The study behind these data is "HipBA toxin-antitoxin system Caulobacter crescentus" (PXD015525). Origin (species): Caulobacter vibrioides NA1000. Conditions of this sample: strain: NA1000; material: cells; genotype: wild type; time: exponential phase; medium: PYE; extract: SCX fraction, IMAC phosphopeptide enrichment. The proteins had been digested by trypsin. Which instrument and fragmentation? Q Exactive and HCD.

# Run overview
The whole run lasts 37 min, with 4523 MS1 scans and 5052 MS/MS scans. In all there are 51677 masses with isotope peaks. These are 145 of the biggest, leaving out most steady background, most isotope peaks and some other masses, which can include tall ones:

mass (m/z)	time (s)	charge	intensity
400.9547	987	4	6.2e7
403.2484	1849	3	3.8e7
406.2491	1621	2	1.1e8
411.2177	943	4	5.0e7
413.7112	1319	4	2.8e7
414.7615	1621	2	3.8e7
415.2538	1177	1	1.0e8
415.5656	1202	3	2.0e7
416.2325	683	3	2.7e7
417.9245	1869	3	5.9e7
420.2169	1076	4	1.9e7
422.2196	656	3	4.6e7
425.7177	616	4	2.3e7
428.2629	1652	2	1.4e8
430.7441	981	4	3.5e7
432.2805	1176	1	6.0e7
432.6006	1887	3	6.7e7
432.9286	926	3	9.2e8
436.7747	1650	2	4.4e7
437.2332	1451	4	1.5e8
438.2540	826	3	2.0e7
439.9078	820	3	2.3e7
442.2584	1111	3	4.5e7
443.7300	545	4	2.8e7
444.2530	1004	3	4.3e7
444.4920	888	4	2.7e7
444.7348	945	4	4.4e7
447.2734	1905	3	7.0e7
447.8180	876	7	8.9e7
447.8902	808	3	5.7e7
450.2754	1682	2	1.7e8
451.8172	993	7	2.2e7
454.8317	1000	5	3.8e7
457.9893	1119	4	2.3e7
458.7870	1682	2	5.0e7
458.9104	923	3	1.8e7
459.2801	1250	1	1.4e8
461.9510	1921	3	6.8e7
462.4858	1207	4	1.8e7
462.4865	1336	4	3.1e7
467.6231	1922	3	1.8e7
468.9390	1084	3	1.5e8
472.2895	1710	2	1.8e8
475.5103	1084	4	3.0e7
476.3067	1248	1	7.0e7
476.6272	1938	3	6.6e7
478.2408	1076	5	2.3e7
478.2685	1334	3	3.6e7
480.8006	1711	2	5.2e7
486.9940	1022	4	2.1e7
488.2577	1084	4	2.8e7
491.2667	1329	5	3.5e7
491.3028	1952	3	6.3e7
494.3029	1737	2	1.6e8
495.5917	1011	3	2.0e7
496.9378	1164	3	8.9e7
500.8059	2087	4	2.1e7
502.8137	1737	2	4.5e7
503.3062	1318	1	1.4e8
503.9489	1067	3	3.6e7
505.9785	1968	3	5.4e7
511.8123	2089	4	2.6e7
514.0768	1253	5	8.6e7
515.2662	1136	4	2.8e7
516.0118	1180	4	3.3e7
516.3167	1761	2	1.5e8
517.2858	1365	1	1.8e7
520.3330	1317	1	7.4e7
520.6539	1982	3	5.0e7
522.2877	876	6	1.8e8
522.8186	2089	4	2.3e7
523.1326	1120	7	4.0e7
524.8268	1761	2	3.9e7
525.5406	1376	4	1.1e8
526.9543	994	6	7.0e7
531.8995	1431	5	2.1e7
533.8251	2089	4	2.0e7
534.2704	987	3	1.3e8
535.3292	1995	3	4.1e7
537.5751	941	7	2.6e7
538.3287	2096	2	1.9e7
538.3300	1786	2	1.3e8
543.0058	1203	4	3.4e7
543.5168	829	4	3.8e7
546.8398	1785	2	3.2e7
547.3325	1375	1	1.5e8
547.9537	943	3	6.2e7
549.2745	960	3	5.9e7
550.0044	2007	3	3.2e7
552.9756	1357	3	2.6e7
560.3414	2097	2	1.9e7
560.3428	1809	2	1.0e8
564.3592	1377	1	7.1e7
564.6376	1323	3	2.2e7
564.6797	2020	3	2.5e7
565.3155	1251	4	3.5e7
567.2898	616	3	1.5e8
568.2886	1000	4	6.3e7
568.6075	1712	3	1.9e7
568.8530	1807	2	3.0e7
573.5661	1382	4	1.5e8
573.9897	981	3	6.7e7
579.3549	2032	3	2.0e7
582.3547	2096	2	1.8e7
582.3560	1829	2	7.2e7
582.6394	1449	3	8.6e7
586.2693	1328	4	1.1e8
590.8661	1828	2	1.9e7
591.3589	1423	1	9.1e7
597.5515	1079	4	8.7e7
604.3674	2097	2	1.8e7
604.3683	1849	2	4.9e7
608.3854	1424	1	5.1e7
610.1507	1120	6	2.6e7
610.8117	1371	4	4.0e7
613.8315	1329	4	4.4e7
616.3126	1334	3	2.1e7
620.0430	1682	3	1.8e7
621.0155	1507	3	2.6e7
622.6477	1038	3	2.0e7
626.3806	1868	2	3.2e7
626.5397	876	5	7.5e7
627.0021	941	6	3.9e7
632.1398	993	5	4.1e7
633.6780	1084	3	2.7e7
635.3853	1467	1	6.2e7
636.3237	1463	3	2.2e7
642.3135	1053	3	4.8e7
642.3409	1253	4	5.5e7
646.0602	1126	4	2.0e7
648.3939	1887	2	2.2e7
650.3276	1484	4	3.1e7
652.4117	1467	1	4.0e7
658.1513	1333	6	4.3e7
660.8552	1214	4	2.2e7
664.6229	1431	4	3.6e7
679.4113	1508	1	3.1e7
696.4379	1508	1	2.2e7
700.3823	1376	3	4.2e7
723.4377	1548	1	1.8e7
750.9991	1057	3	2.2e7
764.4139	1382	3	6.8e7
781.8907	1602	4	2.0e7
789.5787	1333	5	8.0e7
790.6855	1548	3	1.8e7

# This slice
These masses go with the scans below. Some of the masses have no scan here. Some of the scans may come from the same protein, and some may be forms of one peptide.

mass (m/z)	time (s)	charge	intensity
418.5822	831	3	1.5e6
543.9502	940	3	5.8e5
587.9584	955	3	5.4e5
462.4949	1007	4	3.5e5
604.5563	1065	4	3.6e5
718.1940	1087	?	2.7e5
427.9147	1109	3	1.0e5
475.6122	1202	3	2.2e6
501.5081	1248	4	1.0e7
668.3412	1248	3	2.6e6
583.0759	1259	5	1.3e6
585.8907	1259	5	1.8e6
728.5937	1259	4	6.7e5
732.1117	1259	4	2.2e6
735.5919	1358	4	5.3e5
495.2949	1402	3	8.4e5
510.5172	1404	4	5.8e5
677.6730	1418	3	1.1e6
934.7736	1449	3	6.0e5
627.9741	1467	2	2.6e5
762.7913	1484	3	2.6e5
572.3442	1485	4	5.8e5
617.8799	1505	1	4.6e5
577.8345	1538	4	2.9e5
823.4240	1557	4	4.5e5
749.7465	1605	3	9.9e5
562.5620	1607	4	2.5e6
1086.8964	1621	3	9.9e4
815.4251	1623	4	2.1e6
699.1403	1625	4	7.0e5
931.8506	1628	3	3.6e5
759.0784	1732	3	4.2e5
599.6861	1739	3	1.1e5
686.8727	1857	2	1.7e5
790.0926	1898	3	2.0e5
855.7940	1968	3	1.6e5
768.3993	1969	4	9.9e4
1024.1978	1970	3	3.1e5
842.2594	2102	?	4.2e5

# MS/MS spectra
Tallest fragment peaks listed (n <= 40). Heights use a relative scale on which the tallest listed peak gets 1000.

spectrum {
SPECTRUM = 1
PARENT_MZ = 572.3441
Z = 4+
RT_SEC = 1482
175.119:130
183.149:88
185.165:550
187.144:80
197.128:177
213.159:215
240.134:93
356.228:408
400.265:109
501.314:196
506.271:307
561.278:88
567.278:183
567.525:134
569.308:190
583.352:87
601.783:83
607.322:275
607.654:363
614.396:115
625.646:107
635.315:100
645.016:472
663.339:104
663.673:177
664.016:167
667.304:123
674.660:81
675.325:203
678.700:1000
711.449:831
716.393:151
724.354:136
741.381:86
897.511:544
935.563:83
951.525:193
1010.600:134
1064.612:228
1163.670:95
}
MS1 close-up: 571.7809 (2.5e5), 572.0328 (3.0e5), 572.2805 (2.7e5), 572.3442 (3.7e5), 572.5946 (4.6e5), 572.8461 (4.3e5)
Annotated peaks: 185.17 is a2; 213.16 is b2; 356.23 is y6++; 400.27 is y3; 501.31 is y4; 614.40 is y5; 711.45 is y6; 897.51 is y8; 935.56 is y17-H2O++; 1010.60 is y9; 1163.67 is b11
First choice: IVEGAIVRDPILIGEPITPRK, fairly confident, 90%
Protein: Pilus assembly protein CpaB (cpaB, A0A0H3CC71)

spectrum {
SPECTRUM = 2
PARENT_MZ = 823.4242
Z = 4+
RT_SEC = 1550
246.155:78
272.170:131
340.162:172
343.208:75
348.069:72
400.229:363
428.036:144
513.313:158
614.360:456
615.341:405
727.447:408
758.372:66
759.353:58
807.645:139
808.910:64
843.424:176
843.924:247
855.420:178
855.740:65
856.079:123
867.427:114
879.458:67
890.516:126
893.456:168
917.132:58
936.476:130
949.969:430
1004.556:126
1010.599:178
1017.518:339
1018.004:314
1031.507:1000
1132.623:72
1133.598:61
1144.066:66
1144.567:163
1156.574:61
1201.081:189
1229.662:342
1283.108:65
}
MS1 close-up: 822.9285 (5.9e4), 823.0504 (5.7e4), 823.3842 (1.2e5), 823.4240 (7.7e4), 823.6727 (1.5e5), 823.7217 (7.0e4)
Annotated peaks: 272.17 is y2; 340.16 is internal PGAN; 343.21 is y3; 400.23 is y4; 513.31 is y5; 614.36 is y6; 615.34 is y12++; 727.45 is y7; 758.37 is b12++; 843.42 is b14++; 843.92 is b14++ M+1; 855.42 is b23+++; 879.46 is y18-H2O++; 890.52 is y8; 949.97 is b17++; 1004.56 is y9; 1031.51 is b18++; 1132.62 is y11; 1144.07 is b21++; 1144.57 is b21++ M+1; 1201.08 is b22++; 1229.66 is y12
First choice: ARVENLTDRNQW[Dioxidation]VAVGGYPGANYLTLGAPR, doubtful, 30%
Protein: TonB-dependent receptor (CCNA_03023, A0A0H3CAJ6), if the peptide is right

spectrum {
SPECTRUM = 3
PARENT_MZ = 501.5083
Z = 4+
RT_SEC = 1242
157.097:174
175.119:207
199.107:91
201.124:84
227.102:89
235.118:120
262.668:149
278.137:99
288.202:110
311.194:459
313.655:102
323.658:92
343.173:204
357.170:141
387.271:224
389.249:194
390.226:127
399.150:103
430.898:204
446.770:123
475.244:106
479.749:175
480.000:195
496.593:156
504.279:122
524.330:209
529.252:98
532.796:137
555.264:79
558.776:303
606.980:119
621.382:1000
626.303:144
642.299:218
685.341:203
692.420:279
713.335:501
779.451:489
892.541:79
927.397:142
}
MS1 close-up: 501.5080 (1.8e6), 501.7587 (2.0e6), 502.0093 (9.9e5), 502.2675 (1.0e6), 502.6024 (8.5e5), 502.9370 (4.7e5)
Annotated peaks: 157.10 is a2; 175.12 is y1; 199.11 is internal PE-CO; 201.12 is internal LS; 227.10 is internal PE; 235.12 is internal PH; 262.67 is y4++; 288.20 is y2; 311.19 is y5++; 343.17 is a3; 357.17 is b6++; 387.27 is y3; 390.23 is y7++; 399.15 is internal PEGD; 430.90 is y12+++; 446.77 is y8++; 479.75 is y17++++; 480.00 is y17++++ M+1; 524.33 is y4; 529.25 is internal WRDA; 532.80 is y10++; 555.26 is internal PWRD; 606.98 is y16+++; 621.38 is y5; 626.30 is internal PWRDA; 642.30 is b5; 685.34 is a6; 692.42 is y6; 713.34 is b6; 779.45 is y7; 892.54 is y8
First choice: SPWRDAPEGDLSAPHVIR, confident, 99%
Protein: Glutamate--tRNA ligase (gltX, Q9A721)

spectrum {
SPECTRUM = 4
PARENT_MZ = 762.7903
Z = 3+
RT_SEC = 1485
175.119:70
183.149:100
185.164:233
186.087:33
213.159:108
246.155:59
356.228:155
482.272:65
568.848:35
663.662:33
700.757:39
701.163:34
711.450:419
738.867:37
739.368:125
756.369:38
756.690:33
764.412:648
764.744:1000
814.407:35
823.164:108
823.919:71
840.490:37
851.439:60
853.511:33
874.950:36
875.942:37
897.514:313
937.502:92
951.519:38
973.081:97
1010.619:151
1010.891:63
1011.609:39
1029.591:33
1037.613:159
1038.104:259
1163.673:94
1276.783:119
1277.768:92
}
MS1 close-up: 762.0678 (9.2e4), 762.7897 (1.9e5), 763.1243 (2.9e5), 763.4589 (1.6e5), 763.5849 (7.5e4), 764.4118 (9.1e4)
The same neutral mass as scan 1, in a different charge state and at about the same time. Shared peaks include scan 1's b2, b11, y6, y6++ and y8.
Annotated peaks: 185.16 is a2; 213.16 is b2; 356.23 is y6++; 482.27 is internal RDPI; 711.45 is y6; 840.49 is y7; 897.51 is y8; 973.08 is y18++; 1037.61 is y19++; 1163.67 is b11
First choice: IVEGAIVRDPILIGEPITPRK, fairly confident, 90%
Protein: Pilus assembly protein CpaB (cpaB, A0A0H3CC71)

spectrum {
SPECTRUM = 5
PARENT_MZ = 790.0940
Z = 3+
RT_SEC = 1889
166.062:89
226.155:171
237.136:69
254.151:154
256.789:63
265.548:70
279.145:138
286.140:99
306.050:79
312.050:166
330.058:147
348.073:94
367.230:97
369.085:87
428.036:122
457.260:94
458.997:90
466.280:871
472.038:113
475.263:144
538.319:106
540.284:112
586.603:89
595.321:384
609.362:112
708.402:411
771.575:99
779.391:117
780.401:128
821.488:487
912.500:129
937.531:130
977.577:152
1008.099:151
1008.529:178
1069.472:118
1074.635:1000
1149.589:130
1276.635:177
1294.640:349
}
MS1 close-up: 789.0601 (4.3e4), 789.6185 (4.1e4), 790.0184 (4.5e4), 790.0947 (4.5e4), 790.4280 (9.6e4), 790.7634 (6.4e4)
Annotated peaks: 166.06 is b1; 254.15 is internal PGV; 279.15 is b2; 286.14 is internal GLD; 457.26 is b4-H2O; 466.28 is y4; 475.26 is b4; 540.28 is b10++; 595.32 is y5; 609.36 is internal PGVLIE; 708.40 is y6; 780.40 is b7; 821.49 is y7; 977.58 is y9; 1008.53 is b9; 1074.64 is y10; 1276.64 is b12-H2O; 1294.64 is b12
First choice: [Formyl]-HLPVTFGLDASQPGVLIEPPRP, leaning, 70%
Protein: JmjC domain-containing protein (CCNA_02359, A0A0H3CBW1), if the peptide is right

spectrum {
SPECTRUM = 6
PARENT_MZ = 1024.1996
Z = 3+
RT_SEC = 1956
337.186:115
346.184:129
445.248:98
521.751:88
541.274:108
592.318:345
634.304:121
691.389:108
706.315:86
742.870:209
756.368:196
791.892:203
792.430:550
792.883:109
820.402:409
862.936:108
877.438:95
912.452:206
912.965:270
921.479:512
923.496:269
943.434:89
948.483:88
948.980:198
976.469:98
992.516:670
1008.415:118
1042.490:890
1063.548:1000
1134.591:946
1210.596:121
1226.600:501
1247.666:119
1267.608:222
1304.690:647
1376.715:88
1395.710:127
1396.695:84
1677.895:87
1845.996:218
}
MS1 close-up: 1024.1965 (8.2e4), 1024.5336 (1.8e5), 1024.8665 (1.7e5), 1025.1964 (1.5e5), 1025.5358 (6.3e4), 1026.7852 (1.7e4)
Annotated peaks: 337.19 is internal PPAA; 346.18 is y3; 445.25 is y4; 541.27 is internal PAGPFA; 592.32 is y5; 691.39 is y6; 792.43 is y7; 912.45 is b20++; 921.48 is y8; 992.52 is y9; 1063.55 is y10; 1134.59 is y11; 1226.60 is b13; 1247.67 is y12; 1304.69 is y13; 1376.72 is b15-H2O
First choice: ALPPAAPAHDGEVPAGPFAGLAAAETVFVNGR, fairly confident, 90%
Protein: FeS assembly protein SufD (sufD, A0A0H3C7S9)

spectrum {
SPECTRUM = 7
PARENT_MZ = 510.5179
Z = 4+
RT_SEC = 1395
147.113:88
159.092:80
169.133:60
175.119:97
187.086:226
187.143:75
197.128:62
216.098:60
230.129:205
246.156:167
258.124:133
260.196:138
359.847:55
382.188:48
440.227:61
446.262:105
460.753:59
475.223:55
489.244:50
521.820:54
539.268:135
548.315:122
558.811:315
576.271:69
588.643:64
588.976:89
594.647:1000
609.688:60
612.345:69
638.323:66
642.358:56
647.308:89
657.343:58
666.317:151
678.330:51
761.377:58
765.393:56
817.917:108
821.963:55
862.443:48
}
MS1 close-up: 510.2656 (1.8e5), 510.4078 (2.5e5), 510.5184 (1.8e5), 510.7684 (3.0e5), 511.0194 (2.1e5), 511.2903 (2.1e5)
Annotated peaks: 159.09 is immonium W; 169.13 is internal PV-CO; 175.12 is y1; 197.13 is internal PV; 230.13 is a2; 258.12 is b2; 440.23 is internal PRGE; 460.75 is y7++; 558.81 is y9++; 594.65 is y15+++; 666.32 is internal PRGEPE
First choice: AWPRGEPEPVIFEEARR, fairly confident, 90%
Protein: Anhydro-N-acetylmuramic acid kinase (anmK, Q9A757)

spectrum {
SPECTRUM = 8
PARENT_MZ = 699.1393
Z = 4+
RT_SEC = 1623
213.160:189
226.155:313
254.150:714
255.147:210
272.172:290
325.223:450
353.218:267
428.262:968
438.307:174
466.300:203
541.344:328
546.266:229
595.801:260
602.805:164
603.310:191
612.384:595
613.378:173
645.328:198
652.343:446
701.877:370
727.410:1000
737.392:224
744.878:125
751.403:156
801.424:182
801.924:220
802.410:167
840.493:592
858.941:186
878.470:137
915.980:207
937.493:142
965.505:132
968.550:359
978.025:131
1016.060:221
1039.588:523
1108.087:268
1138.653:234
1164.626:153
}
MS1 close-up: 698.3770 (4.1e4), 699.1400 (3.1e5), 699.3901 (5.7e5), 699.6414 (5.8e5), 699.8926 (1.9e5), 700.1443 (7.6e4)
Annotated peaks: 213.16 is internal VL; 226.16 is a3; 254.15 is b3; 255.15 is y2-NH3; 272.17 is y2; 325.22 is a4; 353.22 is b4; 428.26 is y4; 438.31 is a5; 466.30 is b5; 541.34 is y5; 612.38 is y6; 727.41 is y7; 840.49 is y8; 968.55 is y9; 1039.59 is y10; 1108.09 is y21++; 1138.65 is y11; 1164.63 is y22++
First choice: GPVVLISNSPRPSHDVVAQLDALGVPR, confident, 99%
Protein: HAD superfamily sugar phosphatase (CCNA_00742, A0A0H3C7P2)

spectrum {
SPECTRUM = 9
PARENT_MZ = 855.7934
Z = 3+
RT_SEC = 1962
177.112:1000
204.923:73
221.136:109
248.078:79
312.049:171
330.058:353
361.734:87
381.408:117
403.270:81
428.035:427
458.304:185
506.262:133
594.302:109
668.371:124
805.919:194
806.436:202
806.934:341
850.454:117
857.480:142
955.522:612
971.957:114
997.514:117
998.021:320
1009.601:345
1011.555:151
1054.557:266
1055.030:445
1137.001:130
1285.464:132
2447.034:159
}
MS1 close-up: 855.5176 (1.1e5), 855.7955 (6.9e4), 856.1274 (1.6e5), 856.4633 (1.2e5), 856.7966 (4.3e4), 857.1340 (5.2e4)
Annotated peaks: 458.30 is y4; 506.26 is b8++; 805.92 is b13++; 955.52 is y9; 1054.56 is b18++
First choice: [Formyl]-IERLERGEIPIFEPGLDDLVAR, doubtful, 35%
Protein: UDP-glucose 6-dehydrogenase (CCNA_02464, A0A0H3C951), if the peptide is right

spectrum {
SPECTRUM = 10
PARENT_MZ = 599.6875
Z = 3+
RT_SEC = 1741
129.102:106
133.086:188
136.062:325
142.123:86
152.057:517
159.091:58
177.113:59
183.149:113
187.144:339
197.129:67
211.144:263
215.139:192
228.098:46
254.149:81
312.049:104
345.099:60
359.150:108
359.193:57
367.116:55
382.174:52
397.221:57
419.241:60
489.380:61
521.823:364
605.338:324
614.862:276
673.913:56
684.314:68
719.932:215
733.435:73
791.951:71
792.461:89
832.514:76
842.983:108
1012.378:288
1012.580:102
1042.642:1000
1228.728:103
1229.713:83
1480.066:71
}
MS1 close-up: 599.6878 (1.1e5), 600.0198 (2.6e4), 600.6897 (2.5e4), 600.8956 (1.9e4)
Annotated peaks: 159.09 is immonium W; 183.15 is internal PL-CO; 187.14 is a2; 197.13 is b2-H2O; 211.14 is internal PL; 215.14 is b2; 254.15 is b3-H2O; 359.19 is b4; 397.22 is internal PLW; 521.82 is y9++; 605.34 is y5; 614.86 is y10++; 719.93 is y12++; 733.44 is y6; 791.95 is y14++; 832.51 is y7; 1042.64 is y9; 1228.73 is y10
First choice: LTGSPLWPLVKPGLYR, fairly confident, 90%
Protein: Lysophospholipid acyltransferase (CCNA_03647, A0A0H3CCR3)

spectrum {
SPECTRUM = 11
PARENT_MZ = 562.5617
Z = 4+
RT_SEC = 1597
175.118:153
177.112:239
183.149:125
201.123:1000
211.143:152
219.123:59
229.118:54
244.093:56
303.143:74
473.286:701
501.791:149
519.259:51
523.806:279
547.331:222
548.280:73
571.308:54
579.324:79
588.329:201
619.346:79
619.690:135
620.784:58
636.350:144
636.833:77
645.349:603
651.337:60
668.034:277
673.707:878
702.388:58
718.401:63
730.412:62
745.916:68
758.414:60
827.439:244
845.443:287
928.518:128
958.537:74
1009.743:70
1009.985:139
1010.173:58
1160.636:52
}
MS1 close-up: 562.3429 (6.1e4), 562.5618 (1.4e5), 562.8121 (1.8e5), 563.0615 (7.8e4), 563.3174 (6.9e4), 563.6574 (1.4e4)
Annotated peaks: 175.12 is y1; 183.15 is internal PL-CO; 201.12 is a2; 211.14 is internal PL; 229.12 is b2; 244.09 is internal NE; 473.29 is y8++; 523.81 is y9++; 548.28 is b4; 579.32 is y10-H2O++; 588.33 is y10++; 619.35 is y16+++; 636.35 is y5; 636.83 is y11-NH3++; 645.35 is y11++; 673.71 is y17+++; 718.40 is y6-NH3; 758.41 is b6; 827.44 is b7-H2O; 845.44 is b7; 928.52 is y16++; 958.54 is b8
First choice: DLYRPLSLNETPIVFTGRR, confident, 99%
Protein: UDP-glucose 6-dehydrogenase (CCNA_02464, A0A0H3C951)

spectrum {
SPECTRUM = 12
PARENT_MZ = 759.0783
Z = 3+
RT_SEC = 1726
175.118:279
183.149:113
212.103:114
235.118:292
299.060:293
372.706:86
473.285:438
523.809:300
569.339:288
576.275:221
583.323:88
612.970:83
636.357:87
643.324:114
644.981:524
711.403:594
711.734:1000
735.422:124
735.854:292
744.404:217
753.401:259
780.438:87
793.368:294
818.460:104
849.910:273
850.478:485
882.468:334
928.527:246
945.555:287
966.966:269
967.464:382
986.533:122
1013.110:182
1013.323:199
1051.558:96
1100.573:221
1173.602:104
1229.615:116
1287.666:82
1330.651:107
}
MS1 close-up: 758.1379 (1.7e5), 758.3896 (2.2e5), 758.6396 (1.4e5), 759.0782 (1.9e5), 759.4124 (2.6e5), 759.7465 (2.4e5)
Relative to scan 11, the neutral mass is about 28.00 Da heavier. The peaks in common include scan 11's y1, y5, y8++, y9++ and y16++. Shifted by that mass: that scan's b4 to 576.28, b8 to 986.53.
Annotated peaks: 175.12 is y1; 473.29 is y8++; 523.81 is y9++; 576.28 is b4; 636.36 is y5; 711.40 is y18+++; 711.73 is y18+++ M+1; 735.42 is y6; 753.40 is parent-NH3+++; 850.48 is y15++; 928.53 is y16++; 945.56 is y8; 986.53 is b8; 1100.57 is b9; 1229.62 is b10; 1330.65 is b11
First choice: [Formyl]-DLYRPLSLNETPIVFTGRR, leaning, 65%
Protein: UDP-glucose 6-dehydrogenase (CCNA_02464, A0A0H3C951), if the peptide is right

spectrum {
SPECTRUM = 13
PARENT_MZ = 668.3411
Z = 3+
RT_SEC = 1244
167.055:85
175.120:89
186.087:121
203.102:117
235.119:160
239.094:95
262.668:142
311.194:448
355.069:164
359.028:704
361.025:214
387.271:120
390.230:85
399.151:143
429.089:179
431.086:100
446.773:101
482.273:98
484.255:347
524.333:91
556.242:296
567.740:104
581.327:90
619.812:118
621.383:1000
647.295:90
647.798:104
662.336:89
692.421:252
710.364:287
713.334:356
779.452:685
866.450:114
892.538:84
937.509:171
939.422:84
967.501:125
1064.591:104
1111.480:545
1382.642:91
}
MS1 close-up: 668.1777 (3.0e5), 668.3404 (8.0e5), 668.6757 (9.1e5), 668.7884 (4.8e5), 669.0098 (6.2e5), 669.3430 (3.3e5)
Same neutral mass as scan 3, in a different charge state and at about the same time. Shared peaks include scan 3's y4++, y5, y5++, y6, y7, y7++, y8 and y8++.
Annotated peaks: 175.12 is y1; 235.12 is internal PH; 262.67 is y4++; 311.19 is y5++; 387.27 is y3; 390.23 is y7++; 399.15 is internal PEGD; 446.77 is y8++; 524.33 is y4; 556.24 is b10++; 621.38 is y5; 647.30 is b12-H2O++; 647.80 is b12-NH3++; 662.34 is parent-H2O+++; 692.42 is y6; 713.33 is b6; 779.45 is y7; 892.54 is y8; 939.42 is b8; 1064.59 is y10; 1111.48 is b10; 1382.64 is b13
First choice: SPWRDAPEGDLSAPHVIR, confident, 99%
Protein: Glutamate--tRNA ligase (gltX, Q9A721)

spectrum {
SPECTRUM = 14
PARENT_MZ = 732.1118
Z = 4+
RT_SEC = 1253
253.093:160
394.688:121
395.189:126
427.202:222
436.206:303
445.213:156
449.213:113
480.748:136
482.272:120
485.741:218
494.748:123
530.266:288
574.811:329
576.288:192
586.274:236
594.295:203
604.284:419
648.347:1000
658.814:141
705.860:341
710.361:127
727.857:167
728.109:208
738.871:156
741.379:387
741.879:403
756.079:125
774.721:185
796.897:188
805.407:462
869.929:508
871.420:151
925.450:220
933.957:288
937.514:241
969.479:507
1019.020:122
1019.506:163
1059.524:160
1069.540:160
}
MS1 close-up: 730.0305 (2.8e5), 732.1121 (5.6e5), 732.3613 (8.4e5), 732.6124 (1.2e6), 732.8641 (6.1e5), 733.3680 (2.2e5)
Annotated peaks: 253.09 is b2; 394.69 is b7++; 436.21 is b8-H2O++; 445.21 is b8++; 449.21 is b4-H2O; 485.74 is b9-H2O++; 494.75 is b9++; 530.27 is b10++; 574.81 is y11++; 576.29 is a5; 586.27 is b5-H2O; 594.30 is b11++; 604.28 is b5; 648.35 is y12++; 658.81 is b12++; 705.86 is y13++; 727.86 is parent-NH3++++; 728.11 is parent-NH3++++ M+1; 741.38 is y14++; 741.88 is y14++ M+1; 774.72 is y22+++; 796.90 is y15-NH3++; 805.41 is y15++; 869.93 is y16++; 925.45 is y17-NH3++; 933.96 is y17++; 969.48 is y18++; 1019.02 is y19++; 1059.52 is b10; 1069.54 is y20++
First choice: HDLTHPSTVAQEQADFPTLGGSAAYRR, fairly confident, 90%
Protein: Alpha/beta family hydrolase (CCNA_00345, A0A0H3C6K7)

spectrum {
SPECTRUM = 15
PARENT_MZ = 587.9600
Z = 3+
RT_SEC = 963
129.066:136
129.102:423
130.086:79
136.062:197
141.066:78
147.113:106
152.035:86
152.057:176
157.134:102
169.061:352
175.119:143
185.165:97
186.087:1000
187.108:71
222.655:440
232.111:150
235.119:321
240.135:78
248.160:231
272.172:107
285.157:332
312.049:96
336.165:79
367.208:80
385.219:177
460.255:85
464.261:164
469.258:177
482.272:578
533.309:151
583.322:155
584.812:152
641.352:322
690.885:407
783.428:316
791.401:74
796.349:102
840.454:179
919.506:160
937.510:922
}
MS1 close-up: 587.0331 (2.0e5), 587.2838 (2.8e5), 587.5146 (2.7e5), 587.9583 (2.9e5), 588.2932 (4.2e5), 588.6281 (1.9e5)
Annotated peaks: none made
First choice: not identified

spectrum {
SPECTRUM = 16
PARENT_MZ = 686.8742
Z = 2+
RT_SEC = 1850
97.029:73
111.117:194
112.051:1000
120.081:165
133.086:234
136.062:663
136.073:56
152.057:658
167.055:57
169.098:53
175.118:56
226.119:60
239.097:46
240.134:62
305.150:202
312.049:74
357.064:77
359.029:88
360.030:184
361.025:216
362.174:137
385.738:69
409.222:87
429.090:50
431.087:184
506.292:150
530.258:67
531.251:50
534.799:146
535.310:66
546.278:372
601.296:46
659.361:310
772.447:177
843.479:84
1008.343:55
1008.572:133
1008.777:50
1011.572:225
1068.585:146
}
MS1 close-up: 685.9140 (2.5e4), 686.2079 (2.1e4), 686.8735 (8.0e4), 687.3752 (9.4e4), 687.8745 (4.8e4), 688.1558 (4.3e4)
Annotated peaks: 136.07 is immonium Y; 175.12 is y1; 226.12 is internal GPA; 240.13 is internal PAA; 305.15 is b2; 362.17 is b3; 409.22 is y3; 506.29 is y9++; 530.26 is b5; 534.80 is y10++; 546.28 is y4; 601.30 is b6; 659.36 is y5; 772.45 is y6; 843.48 is y7; 1011.57 is y9; 1068.59 is y10
First choice: [Formyl]-YLGPAALLHAYR, fairly confident, 85%
Protein: Succinate dehydrogenase iron-sulfur subunit (CCNA_03641, A0A0H3CC40)

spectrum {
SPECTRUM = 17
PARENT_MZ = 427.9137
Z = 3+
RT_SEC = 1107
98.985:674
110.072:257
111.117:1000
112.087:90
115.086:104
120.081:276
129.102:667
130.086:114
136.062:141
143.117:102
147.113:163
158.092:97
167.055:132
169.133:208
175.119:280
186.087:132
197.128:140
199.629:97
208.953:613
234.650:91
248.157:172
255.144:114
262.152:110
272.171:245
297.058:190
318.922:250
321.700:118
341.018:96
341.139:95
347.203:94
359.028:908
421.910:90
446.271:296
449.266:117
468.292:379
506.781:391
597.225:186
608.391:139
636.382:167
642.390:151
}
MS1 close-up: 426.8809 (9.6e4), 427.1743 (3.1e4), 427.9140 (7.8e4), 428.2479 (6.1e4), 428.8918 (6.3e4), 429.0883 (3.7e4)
Annotated peaks: 112.09 is immonium R-NH3; 158.09 is y1-NH3; 175.12 is y1; 255.14 is y2-NH3; 272.17 is y2; 421.91 is parent-H2O+++; 449.27 is y7++; 506.78 is y8++
First choice: [Formyl]-LKDEVQIRPR, doubtful, 35%
Protein: Outer membrane protein assembly factor BamA (bamA, A0A0H3C9L0), if the peptide is right

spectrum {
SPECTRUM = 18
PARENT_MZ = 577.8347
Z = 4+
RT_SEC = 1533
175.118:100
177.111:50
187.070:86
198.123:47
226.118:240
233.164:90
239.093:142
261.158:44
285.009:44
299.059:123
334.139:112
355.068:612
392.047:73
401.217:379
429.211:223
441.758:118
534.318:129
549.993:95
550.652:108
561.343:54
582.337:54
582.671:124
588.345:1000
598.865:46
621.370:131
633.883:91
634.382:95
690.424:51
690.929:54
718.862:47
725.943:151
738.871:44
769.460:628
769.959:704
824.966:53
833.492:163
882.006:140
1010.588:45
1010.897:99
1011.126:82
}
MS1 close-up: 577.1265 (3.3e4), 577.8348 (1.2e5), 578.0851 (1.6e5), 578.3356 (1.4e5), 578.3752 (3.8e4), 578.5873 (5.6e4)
Annotated peaks: 175.12 is y1; 187.07 is b2; 198.12 is internal PQ-CO; 226.12 is internal PQ; 233.16 is internal FI-CO; 261.16 is internal FI; 334.14 is b3; 429.21 is b4-H2O; 534.32 is y9++; 588.35 is y16+++; 621.37 is y17+++; 633.88 is y11++; 634.38 is y11++ M+1; 690.42 is y12++; 690.93 is y12++ M+1; 725.94 is y13++; 769.46 is y14++; 769.96 is y14++ M+1; 833.49 is y15++; 882.01 is y16++
First choice: EGFIVPQSALAKPEVLQGLRR, confident, 99%
Protein: Uncharacterized protein (CCNA_00551, A0A0H3C734)

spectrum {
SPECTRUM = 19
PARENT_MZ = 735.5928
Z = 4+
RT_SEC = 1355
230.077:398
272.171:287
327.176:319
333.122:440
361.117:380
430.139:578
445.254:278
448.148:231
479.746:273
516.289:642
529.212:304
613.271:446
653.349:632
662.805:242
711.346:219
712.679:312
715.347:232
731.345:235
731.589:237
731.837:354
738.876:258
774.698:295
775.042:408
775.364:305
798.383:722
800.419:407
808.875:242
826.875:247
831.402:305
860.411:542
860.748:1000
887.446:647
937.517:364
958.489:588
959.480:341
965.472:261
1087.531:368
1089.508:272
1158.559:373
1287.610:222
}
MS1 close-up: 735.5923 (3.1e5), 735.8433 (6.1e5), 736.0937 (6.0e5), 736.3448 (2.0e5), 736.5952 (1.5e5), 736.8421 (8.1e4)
Annotated peaks: 230.08 is b2; 327.18 is y6++; 333.12 is a3; 361.12 is b3; 430.14 is b4-H2O; 445.25 is y4; 448.15 is b4; 479.75 is y9++; 516.29 is y5; 529.21 is b5-H2O; 613.27 is b12++; 653.35 is y6; 662.81 is b13++; 712.68 is y21+++; 715.35 is y14++; 731.35 is parent-NH3++++; 731.59 is parent-NH3++++ M+1; 731.84 is parent-NH3++++ M+2; 774.70 is y23+++; 798.38 is y24+++; 800.42 is y7; 826.88 is b17++; 831.40 is y25+++; 860.41 is y26+++; 860.75 is y26+++ M+1; 887.45 is y8; 958.49 is y9; 1087.53 is y10; 1158.56 is y11; 1287.61 is y12
First choice: [Formyl]-SNMSVAADRHGAVADAAEAEASFHAQAAR, fairly confident, 90%
Protein: ASC-1 homology domain protein (CCNA_00804, A0A0H3C5L6)

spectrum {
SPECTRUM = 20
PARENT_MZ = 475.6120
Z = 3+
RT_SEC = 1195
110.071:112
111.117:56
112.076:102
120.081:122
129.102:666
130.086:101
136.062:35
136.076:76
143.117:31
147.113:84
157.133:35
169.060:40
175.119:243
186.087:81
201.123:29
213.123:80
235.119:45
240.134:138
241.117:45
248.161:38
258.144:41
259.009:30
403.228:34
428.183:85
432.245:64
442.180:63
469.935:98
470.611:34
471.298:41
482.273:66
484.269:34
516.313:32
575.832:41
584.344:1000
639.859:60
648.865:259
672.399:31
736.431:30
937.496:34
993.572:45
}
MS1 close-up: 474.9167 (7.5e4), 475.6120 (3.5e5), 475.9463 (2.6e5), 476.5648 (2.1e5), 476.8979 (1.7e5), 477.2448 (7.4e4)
Annotated peaks: 175.12 is y1; 240.13 is b2-H2O; 241.12 is b2-NH3; 258.14 is b2; 403.23 is y3; 469.94 is parent-NH3+++; 471.30 is y8++; 516.31 is y4; 575.83 is y10-NH3++; 584.34 is y10++; 639.86 is y11-H2O++; 648.87 is y11++; 672.40 is y6
First choice: KEPERLGVLLDR, confident, 99%
Protein: Oligoendopeptidase F (CCNA_03422, A0A0H3CEW3)

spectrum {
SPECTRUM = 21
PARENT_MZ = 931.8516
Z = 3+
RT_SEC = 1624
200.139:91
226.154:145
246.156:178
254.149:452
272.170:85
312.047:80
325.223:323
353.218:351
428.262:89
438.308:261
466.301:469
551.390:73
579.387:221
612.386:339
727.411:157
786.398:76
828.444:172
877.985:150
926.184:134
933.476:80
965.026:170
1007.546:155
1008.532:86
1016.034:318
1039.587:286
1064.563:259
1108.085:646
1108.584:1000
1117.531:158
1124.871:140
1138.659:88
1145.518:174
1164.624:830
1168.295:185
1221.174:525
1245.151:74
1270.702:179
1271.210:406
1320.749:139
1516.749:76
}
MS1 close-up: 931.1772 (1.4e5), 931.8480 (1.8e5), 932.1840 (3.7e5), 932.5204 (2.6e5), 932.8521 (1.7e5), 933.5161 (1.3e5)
Same neutral mass as scan 8, in a different charge state and at about the same time. The peaks in common include scan 8's y2, y4, y6, y7, y10, y11, y21++ and y22++.
Annotated peaks: 226.15 is a3; 254.15 is b3; 272.17 is y2; 325.22 is a4; 353.22 is b4; 428.26 is y4; 438.31 is a5; 466.30 is b5; 551.39 is a6; 579.39 is b6; 612.39 is y6; 727.41 is y7; 828.44 is b16++; 877.99 is b17++; 926.18 is parent-NH3+++; 1007.55 is y19++; 1039.59 is y10; 1064.56 is y20++; 1108.09 is y21++; 1108.58 is y21++ M+1; 1138.66 is y11; 1164.62 is y22++; 1221.17 is y23++; 1270.70 is y24++; 1271.21 is y24++ M+1
First choice: GPVVLISNSPRPSHDVVAQLDALGVPR, fairly confident, 90%
Protein: HAD superfamily sugar phosphatase (CCNA_00742, A0A0H3C7P2)

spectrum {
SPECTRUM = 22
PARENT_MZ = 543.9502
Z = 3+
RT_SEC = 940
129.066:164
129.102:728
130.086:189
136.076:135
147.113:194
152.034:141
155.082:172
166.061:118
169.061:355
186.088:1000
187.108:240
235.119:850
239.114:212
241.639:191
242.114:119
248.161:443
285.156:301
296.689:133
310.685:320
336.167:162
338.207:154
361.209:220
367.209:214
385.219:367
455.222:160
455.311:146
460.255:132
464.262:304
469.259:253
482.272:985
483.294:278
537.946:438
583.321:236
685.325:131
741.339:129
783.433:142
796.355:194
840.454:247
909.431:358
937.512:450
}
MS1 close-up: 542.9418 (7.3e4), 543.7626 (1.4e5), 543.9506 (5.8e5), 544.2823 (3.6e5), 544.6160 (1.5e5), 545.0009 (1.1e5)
Annotated peaks: 129.10 is y1-H2O; 130.09 is y1-NH3; 136.08 is immonium Y; 147.11 is y1; 187.11 is y2-NH3; 310.69 is b5++; 336.17 is internal HTP; 361.21 is b6++; 367.21 is b3-NH3; 455.22 is y9++; 464.26 is internal INVH; 537.95 is parent-H2O+++; 741.34 is y7; 909.43 is y9
First choice: RINVHTPADYATSGK, fairly confident, 90%
Protein: Alpha/beta family hydrolase (CCNA_00345, A0A0H3C6K7)

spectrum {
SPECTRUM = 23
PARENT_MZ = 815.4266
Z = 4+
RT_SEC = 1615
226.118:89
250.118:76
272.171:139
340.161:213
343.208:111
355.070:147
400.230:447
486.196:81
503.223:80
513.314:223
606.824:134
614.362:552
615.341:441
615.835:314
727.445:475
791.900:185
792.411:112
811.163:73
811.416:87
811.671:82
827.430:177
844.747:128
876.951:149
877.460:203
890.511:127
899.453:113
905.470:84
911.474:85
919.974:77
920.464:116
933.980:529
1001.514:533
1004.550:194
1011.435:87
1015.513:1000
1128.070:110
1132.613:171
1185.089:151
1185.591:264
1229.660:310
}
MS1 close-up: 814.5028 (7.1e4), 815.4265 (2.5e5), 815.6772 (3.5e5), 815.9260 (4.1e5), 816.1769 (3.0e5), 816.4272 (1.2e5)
Annotated peaks: 226.12 is internal PGA; 272.17 is y2; 340.16 is internal PGAN; 343.21 is y3; 400.23 is y4; 503.22 is internal PGANY; 513.31 is y5; 606.82 is y12-NH3++; 614.36 is y6; 727.45 is y7; 791.90 is b13++; 811.16 is parent-NH3++++; 811.42 is parent-NH3++++ M+1; 811.67 is parent-NH3++++ M+2; 827.43 is b14++; 844.75 is b23+++; 876.95 is b15++; 877.46 is b15++ M+1; 890.51 is y8; 899.45 is b8; 905.47 is b16++; 933.98 is b17++; 1004.55 is y9; 1015.51 is b18++; 1128.07 is b21++; 1132.61 is y11; 1185.09 is b22++; 1185.59 is b22++ M+1; 1229.66 is y12
First choice: ARVENLTDRNQWVAVGGYPGANYLTLGAPR, confident, 99%
Protein: TonB-dependent receptor (CCNA_03023, A0A0H3CAJ6)

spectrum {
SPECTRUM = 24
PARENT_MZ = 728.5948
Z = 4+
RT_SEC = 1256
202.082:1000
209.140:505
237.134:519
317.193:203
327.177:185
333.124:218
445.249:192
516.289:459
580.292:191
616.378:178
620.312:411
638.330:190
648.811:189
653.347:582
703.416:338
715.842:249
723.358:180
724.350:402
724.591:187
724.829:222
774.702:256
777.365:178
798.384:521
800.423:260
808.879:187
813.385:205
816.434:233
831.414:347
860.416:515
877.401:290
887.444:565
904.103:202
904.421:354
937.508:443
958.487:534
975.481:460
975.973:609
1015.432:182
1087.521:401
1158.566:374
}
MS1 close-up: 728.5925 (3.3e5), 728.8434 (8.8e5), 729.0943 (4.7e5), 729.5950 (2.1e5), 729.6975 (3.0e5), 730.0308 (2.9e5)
Compared with scan 19, this peptide measures about 27.99 Da lighter. The peaks in common include scan 19's y8, y9, y10, y11, y23+++, y24+++, y25+++ and y26+++. Shifted by that mass, divided by the ion's charge: that scan's b2 to 202.08, b3 to 333.12, b13++ to 648.81.
Annotated peaks: 202.08 is b2; 317.19 is y3; 327.18 is y6++; 333.12 is b3; 445.25 is y4; 516.29 is y5; 648.81 is b13++; 653.35 is y6; 774.70 is y23+++; 777.37 is b16++; 798.38 is y24+++; 800.42 is y7; 831.41 is y25+++; 860.42 is y26+++; 877.40 is b18++; 887.44 is y8; 904.10 is y27+++; 958.49 is y9; 1087.52 is y10; 1158.57 is y11
First choice: SNMSVAADRHGAVADAAEAEASFHAQAAR, confident, 99%
Protein: ASC-1 homology domain protein (CCNA_00804, A0A0H3C5L6)

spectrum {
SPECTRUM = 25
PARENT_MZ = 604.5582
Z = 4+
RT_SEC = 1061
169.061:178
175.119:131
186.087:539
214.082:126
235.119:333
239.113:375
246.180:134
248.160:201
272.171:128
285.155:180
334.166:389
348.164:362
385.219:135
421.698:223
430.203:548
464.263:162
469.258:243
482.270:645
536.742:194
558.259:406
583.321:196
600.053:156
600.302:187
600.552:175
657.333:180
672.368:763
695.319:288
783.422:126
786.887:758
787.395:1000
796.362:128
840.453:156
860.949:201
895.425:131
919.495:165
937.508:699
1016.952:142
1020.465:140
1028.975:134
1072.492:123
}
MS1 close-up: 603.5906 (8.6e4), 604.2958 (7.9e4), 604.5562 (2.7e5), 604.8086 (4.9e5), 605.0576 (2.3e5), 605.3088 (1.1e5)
Annotated peaks: 246.18 is y2; 348.16 is b6++; 421.70 is b7++; 430.20 is b4; 536.74 is b9++; 558.26 is b5; 600.05 is parent-H2O++++; 600.30 is parent-NH3++++; 600.55 is parent-NH3++++ M+1; 672.37 is y12++; 695.32 is b6; 860.95 is y15++; 1020.47 is b18-NH3++; 1028.98 is b18++
First choice: SRADQHFTEPPPRYSEASLVK, fairly confident, 90%
Protein: DNA topoisomerase 1 (topA, A0A0H3CA12)

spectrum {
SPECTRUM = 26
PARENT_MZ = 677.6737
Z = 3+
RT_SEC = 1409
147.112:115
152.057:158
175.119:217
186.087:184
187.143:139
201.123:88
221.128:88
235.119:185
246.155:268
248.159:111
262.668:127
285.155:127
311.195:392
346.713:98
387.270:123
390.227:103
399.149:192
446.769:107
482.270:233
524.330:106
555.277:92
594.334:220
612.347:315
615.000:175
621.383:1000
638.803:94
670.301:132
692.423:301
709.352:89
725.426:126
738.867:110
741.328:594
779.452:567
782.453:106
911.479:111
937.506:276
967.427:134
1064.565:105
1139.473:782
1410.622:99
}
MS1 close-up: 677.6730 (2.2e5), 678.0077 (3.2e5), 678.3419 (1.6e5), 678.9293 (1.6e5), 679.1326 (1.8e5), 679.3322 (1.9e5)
Against scan 3, this peptide measures about 28.00 Da heavier. The peaks in common include scan 3's y4, y4++, y5, y5++, y6, y7, y7++ and y8++. Shifted by that mass: scan 3's b5 to 670.30, b6 to 741.33.
Annotated peaks: 175.12 is y1; 201.12 is internal LS; 235.12 is internal PH; 262.67 is y4++; 311.20 is y5++; 346.71 is y6++; 387.27 is y3; 390.23 is y7++; 399.15 is internal PEGD; 446.77 is y8++; 524.33 is y4; 621.38 is y5; 670.30 is b5; 692.42 is y6; 738.87 is y14++; 741.33 is b6; 779.45 is y7; 967.43 is b8; 1139.47 is b10; 1410.62 is b13
First choice: [Formyl]-SPWRDAPEGDLSAPHVIR, fairly confident, 85%
Protein: Glutamate--tRNA ligase (gltX, Q9A721)

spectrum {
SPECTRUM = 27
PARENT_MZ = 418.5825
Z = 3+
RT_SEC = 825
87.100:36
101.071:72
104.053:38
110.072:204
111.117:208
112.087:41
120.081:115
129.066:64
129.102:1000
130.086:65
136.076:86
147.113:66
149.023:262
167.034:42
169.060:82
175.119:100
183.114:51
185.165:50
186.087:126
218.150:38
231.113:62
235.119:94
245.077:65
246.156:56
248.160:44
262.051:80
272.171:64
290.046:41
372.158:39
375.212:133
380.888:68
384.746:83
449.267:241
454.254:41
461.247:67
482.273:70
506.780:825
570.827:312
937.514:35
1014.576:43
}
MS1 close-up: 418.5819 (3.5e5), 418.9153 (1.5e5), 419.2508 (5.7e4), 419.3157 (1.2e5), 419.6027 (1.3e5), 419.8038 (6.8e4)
Annotated peaks: 101.07 is immonium Q; 112.09 is immonium R-NH3; 175.12 is y1; 235.12 is b4-NH3++; 272.17 is y2; 380.89 is y9+++; 384.75 is y6++; 449.27 is y7++; 506.78 is y8++; 570.83 is y9++
First choice: LKDEVQIRPR, confident, 99%
Protein: Outer membrane protein assembly factor BamA (bamA, A0A0H3C9L0)

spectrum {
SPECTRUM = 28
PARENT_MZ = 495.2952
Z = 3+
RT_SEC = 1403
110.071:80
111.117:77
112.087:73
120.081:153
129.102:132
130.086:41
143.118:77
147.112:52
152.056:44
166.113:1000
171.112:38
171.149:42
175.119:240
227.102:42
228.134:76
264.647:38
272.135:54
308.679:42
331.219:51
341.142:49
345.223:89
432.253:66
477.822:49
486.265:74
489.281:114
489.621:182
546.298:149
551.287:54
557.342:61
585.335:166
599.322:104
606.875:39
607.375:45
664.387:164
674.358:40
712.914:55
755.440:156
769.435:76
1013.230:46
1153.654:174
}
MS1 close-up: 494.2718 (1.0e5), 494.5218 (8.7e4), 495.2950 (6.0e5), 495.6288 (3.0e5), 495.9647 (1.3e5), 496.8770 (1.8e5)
Annotated peaks: 112.09 is immonium R-NH3; 143.12 is internal LG-CO; 166.11 is y2++; 171.11 is internal LG; 175.12 is y1; 228.13 is internal GLG; 272.14 is b2; 308.68 is y5++; 331.22 is y2; 486.27 is b4; 489.62 is parent-NH3+++; 557.34 is a5; 585.34 is b5; 599.32 is y5-NH3; 606.88 is y11++; 607.38 is y11++ M+1; 664.39 is y12++; 755.44 is b7; 769.44 is y7-NH3; 1153.65 is b11
First choice: RDLTVLGLGLDRR, confident, 99%
Protein: TonB-dependent receptor (CCNA_03023, A0A0H3CAJ6)

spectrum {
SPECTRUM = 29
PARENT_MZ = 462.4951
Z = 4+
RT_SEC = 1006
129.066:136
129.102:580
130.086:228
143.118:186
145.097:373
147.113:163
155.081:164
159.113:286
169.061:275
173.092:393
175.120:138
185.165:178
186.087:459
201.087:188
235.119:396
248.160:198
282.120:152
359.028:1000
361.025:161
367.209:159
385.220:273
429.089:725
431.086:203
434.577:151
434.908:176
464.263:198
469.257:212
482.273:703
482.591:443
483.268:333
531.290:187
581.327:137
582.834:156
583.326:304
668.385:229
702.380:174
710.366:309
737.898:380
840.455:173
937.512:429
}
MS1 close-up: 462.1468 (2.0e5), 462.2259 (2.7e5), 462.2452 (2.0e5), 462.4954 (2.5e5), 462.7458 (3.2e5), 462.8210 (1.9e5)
Annotated peaks: 129.10 is y1-H2O; 130.09 is y1-NH3; 145.10 is a2; 147.11 is y1; 155.08 is b2-H2O; 173.09 is b2; 385.22 is y7++; 668.39 is y6; 702.38 is y12++; 737.90 is y13++
First choice: TAAEAYARPFTPNGRPK, fairly confident, 90%
Protein: Polysaccharide deacetylase cpaM (cpaM, A0A0H3CCI5)

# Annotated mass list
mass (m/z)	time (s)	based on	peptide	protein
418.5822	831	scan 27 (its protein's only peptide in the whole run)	LKDEVQIRPR	bamA (rests on one peptide)
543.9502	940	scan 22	RINVHTPADYATSGK	Alpha/beta family hydrolase (A0A0H3C6K7)
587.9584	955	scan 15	no label	-
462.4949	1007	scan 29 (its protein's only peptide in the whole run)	TAAEAYARPFTPNGRPK	cpaM (rests on one peptide)
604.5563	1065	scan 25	SRADQHFTEPPPRYSEASLVK	topA
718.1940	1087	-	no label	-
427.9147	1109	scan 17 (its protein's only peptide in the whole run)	[Formyl]-LKDEVQIRPR (only a guess)	bamA, if the peptide is right (rests on one peptide)
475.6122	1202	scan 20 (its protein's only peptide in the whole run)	KEPERLGVLLDR	Oligoendopeptidase F (A0A0H3CEW3) (rests on one peptide)
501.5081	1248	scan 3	SPWRDAPEGDLSAPHVIR	gltX
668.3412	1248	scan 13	SPWRDAPEGDLSAPHVIR	gltX
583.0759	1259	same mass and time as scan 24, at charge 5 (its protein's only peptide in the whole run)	SNMSVAADRHGAVADAAEAEASFHAQAAR	ASC-1 homology domain protein (A0A0H3C5L6) (rests on one peptide)
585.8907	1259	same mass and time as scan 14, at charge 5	HDLTHPSTVAQEQADFPTLGGSAAYRR	Alpha/beta family hydrolase (A0A0H3C6K7)
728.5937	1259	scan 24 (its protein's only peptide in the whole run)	SNMSVAADRHGAVADAAEAEASFHAQAAR	ASC-1 homology domain protein (A0A0H3C5L6) (rests on one peptide)
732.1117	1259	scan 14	HDLTHPSTVAQEQADFPTLGGSAAYRR	Alpha/beta family hydrolase (A0A0H3C6K7)
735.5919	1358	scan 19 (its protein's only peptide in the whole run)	[Formyl]-SNMSVAADRHGAVADAAEAEASFHAQAAR	ASC-1 homology domain protein (A0A0H3C5L6) (rests on one peptide)
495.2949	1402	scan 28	RDLTVLGLGLDRR	TonB-dependent receptor (A0A0H3CAJ6)
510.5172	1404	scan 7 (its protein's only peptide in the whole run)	AWPRGEPEPVIFEEARR	anmK (rests on one peptide)
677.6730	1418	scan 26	[Formyl]-SPWRDAPEGDLSAPHVIR	gltX
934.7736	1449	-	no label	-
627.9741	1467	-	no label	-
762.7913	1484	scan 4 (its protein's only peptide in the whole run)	IVEGAIVRDPILIGEPITPRK	cpaB (rests on one peptide)
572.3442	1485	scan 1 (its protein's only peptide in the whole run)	IVEGAIVRDPILIGEPITPRK	cpaB (rests on one peptide)
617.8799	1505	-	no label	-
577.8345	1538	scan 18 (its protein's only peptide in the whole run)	EGFIVPQSALAKPEVLQGLRR	Uncharacterized protein (A0A0H3C734) (rests on one peptide)
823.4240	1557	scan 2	ARVENLTDRNQW[Dioxidation]VAVGGYPGANYLTLGAPR (only a guess)	TonB-dependent receptor (A0A0H3CAJ6), if the peptide is right
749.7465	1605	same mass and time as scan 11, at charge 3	DLYRPLSLNETPIVFTGRR	UDP-glucose 6-dehydrogenase (A0A0H3C951)
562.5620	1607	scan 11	DLYRPLSLNETPIVFTGRR	UDP-glucose 6-dehydrogenase (A0A0H3C951)
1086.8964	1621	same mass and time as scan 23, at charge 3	ARVENLTDRNQWVAVGGYPGANYLTLGAPR	TonB-dependent receptor (A0A0H3CAJ6)
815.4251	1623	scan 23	ARVENLTDRNQWVAVGGYPGANYLTLGAPR	TonB-dependent receptor (A0A0H3CAJ6)
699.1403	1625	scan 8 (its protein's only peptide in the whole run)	GPVVLISNSPRPSHDVVAQLDALGVPR	HAD superfamily sugar phosphatase (A0A0H3C7P2) (rests on one peptide)
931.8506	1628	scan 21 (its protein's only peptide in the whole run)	GPVVLISNSPRPSHDVVAQLDALGVPR	HAD superfamily sugar phosphatase (A0A0H3C7P2) (rests on one peptide)
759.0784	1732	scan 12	[Formyl]-DLYRPLSLNETPIVFTGRR (uncertain)	UDP-glucose 6-dehydrogenase (A0A0H3C951), if the peptide is right
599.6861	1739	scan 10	LTGSPLWPLVKPGLYR	Lysophospholipid acyltransferase (A0A0H3CCR3)
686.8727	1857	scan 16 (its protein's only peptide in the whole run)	[Formyl]-YLGPAALLHAYR	Succinate dehydrogenase iron-sulfur subunit (A0A0H3CC40) (rests on one peptide)
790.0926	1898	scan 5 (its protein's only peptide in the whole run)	[Formyl]-HLPVTFGLDASQPGVLIEPPRP (uncertain)	JmjC domain-containing protein (A0A0H3CBW1), if the peptide is right (rests on one peptide)
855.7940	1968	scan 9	[Formyl]-IERLERGEIPIFEPGLDDLVAR (only a guess)	UDP-glucose 6-dehydrogenase (A0A0H3C951), if the peptide is right
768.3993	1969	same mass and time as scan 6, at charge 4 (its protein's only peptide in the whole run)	ALPPAAPAHDGEVPAGPFAGLAAAETVFVNGR	sufD (rests on one peptide)
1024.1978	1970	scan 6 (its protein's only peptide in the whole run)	ALPPAAPAHDGEVPAGPFAGLAAAETVFVNGR	sufD (rests on one peptide)
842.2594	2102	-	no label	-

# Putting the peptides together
- Scans 14 and 22: 2 peptides of Alpha/beta family hydrolase (CCNA_00345, A0A0H3C6K7). These scans cover residues 47-61 and 108-134 of its 277 residues.
- Scans 23 and 28: 2 peptides of TonB-dependent receptor (CCNA_03023, A0A0H3CAJ6). These scans cover residues 232-244 and 682-711 of its 721 residues. Scan 2 may belong here too.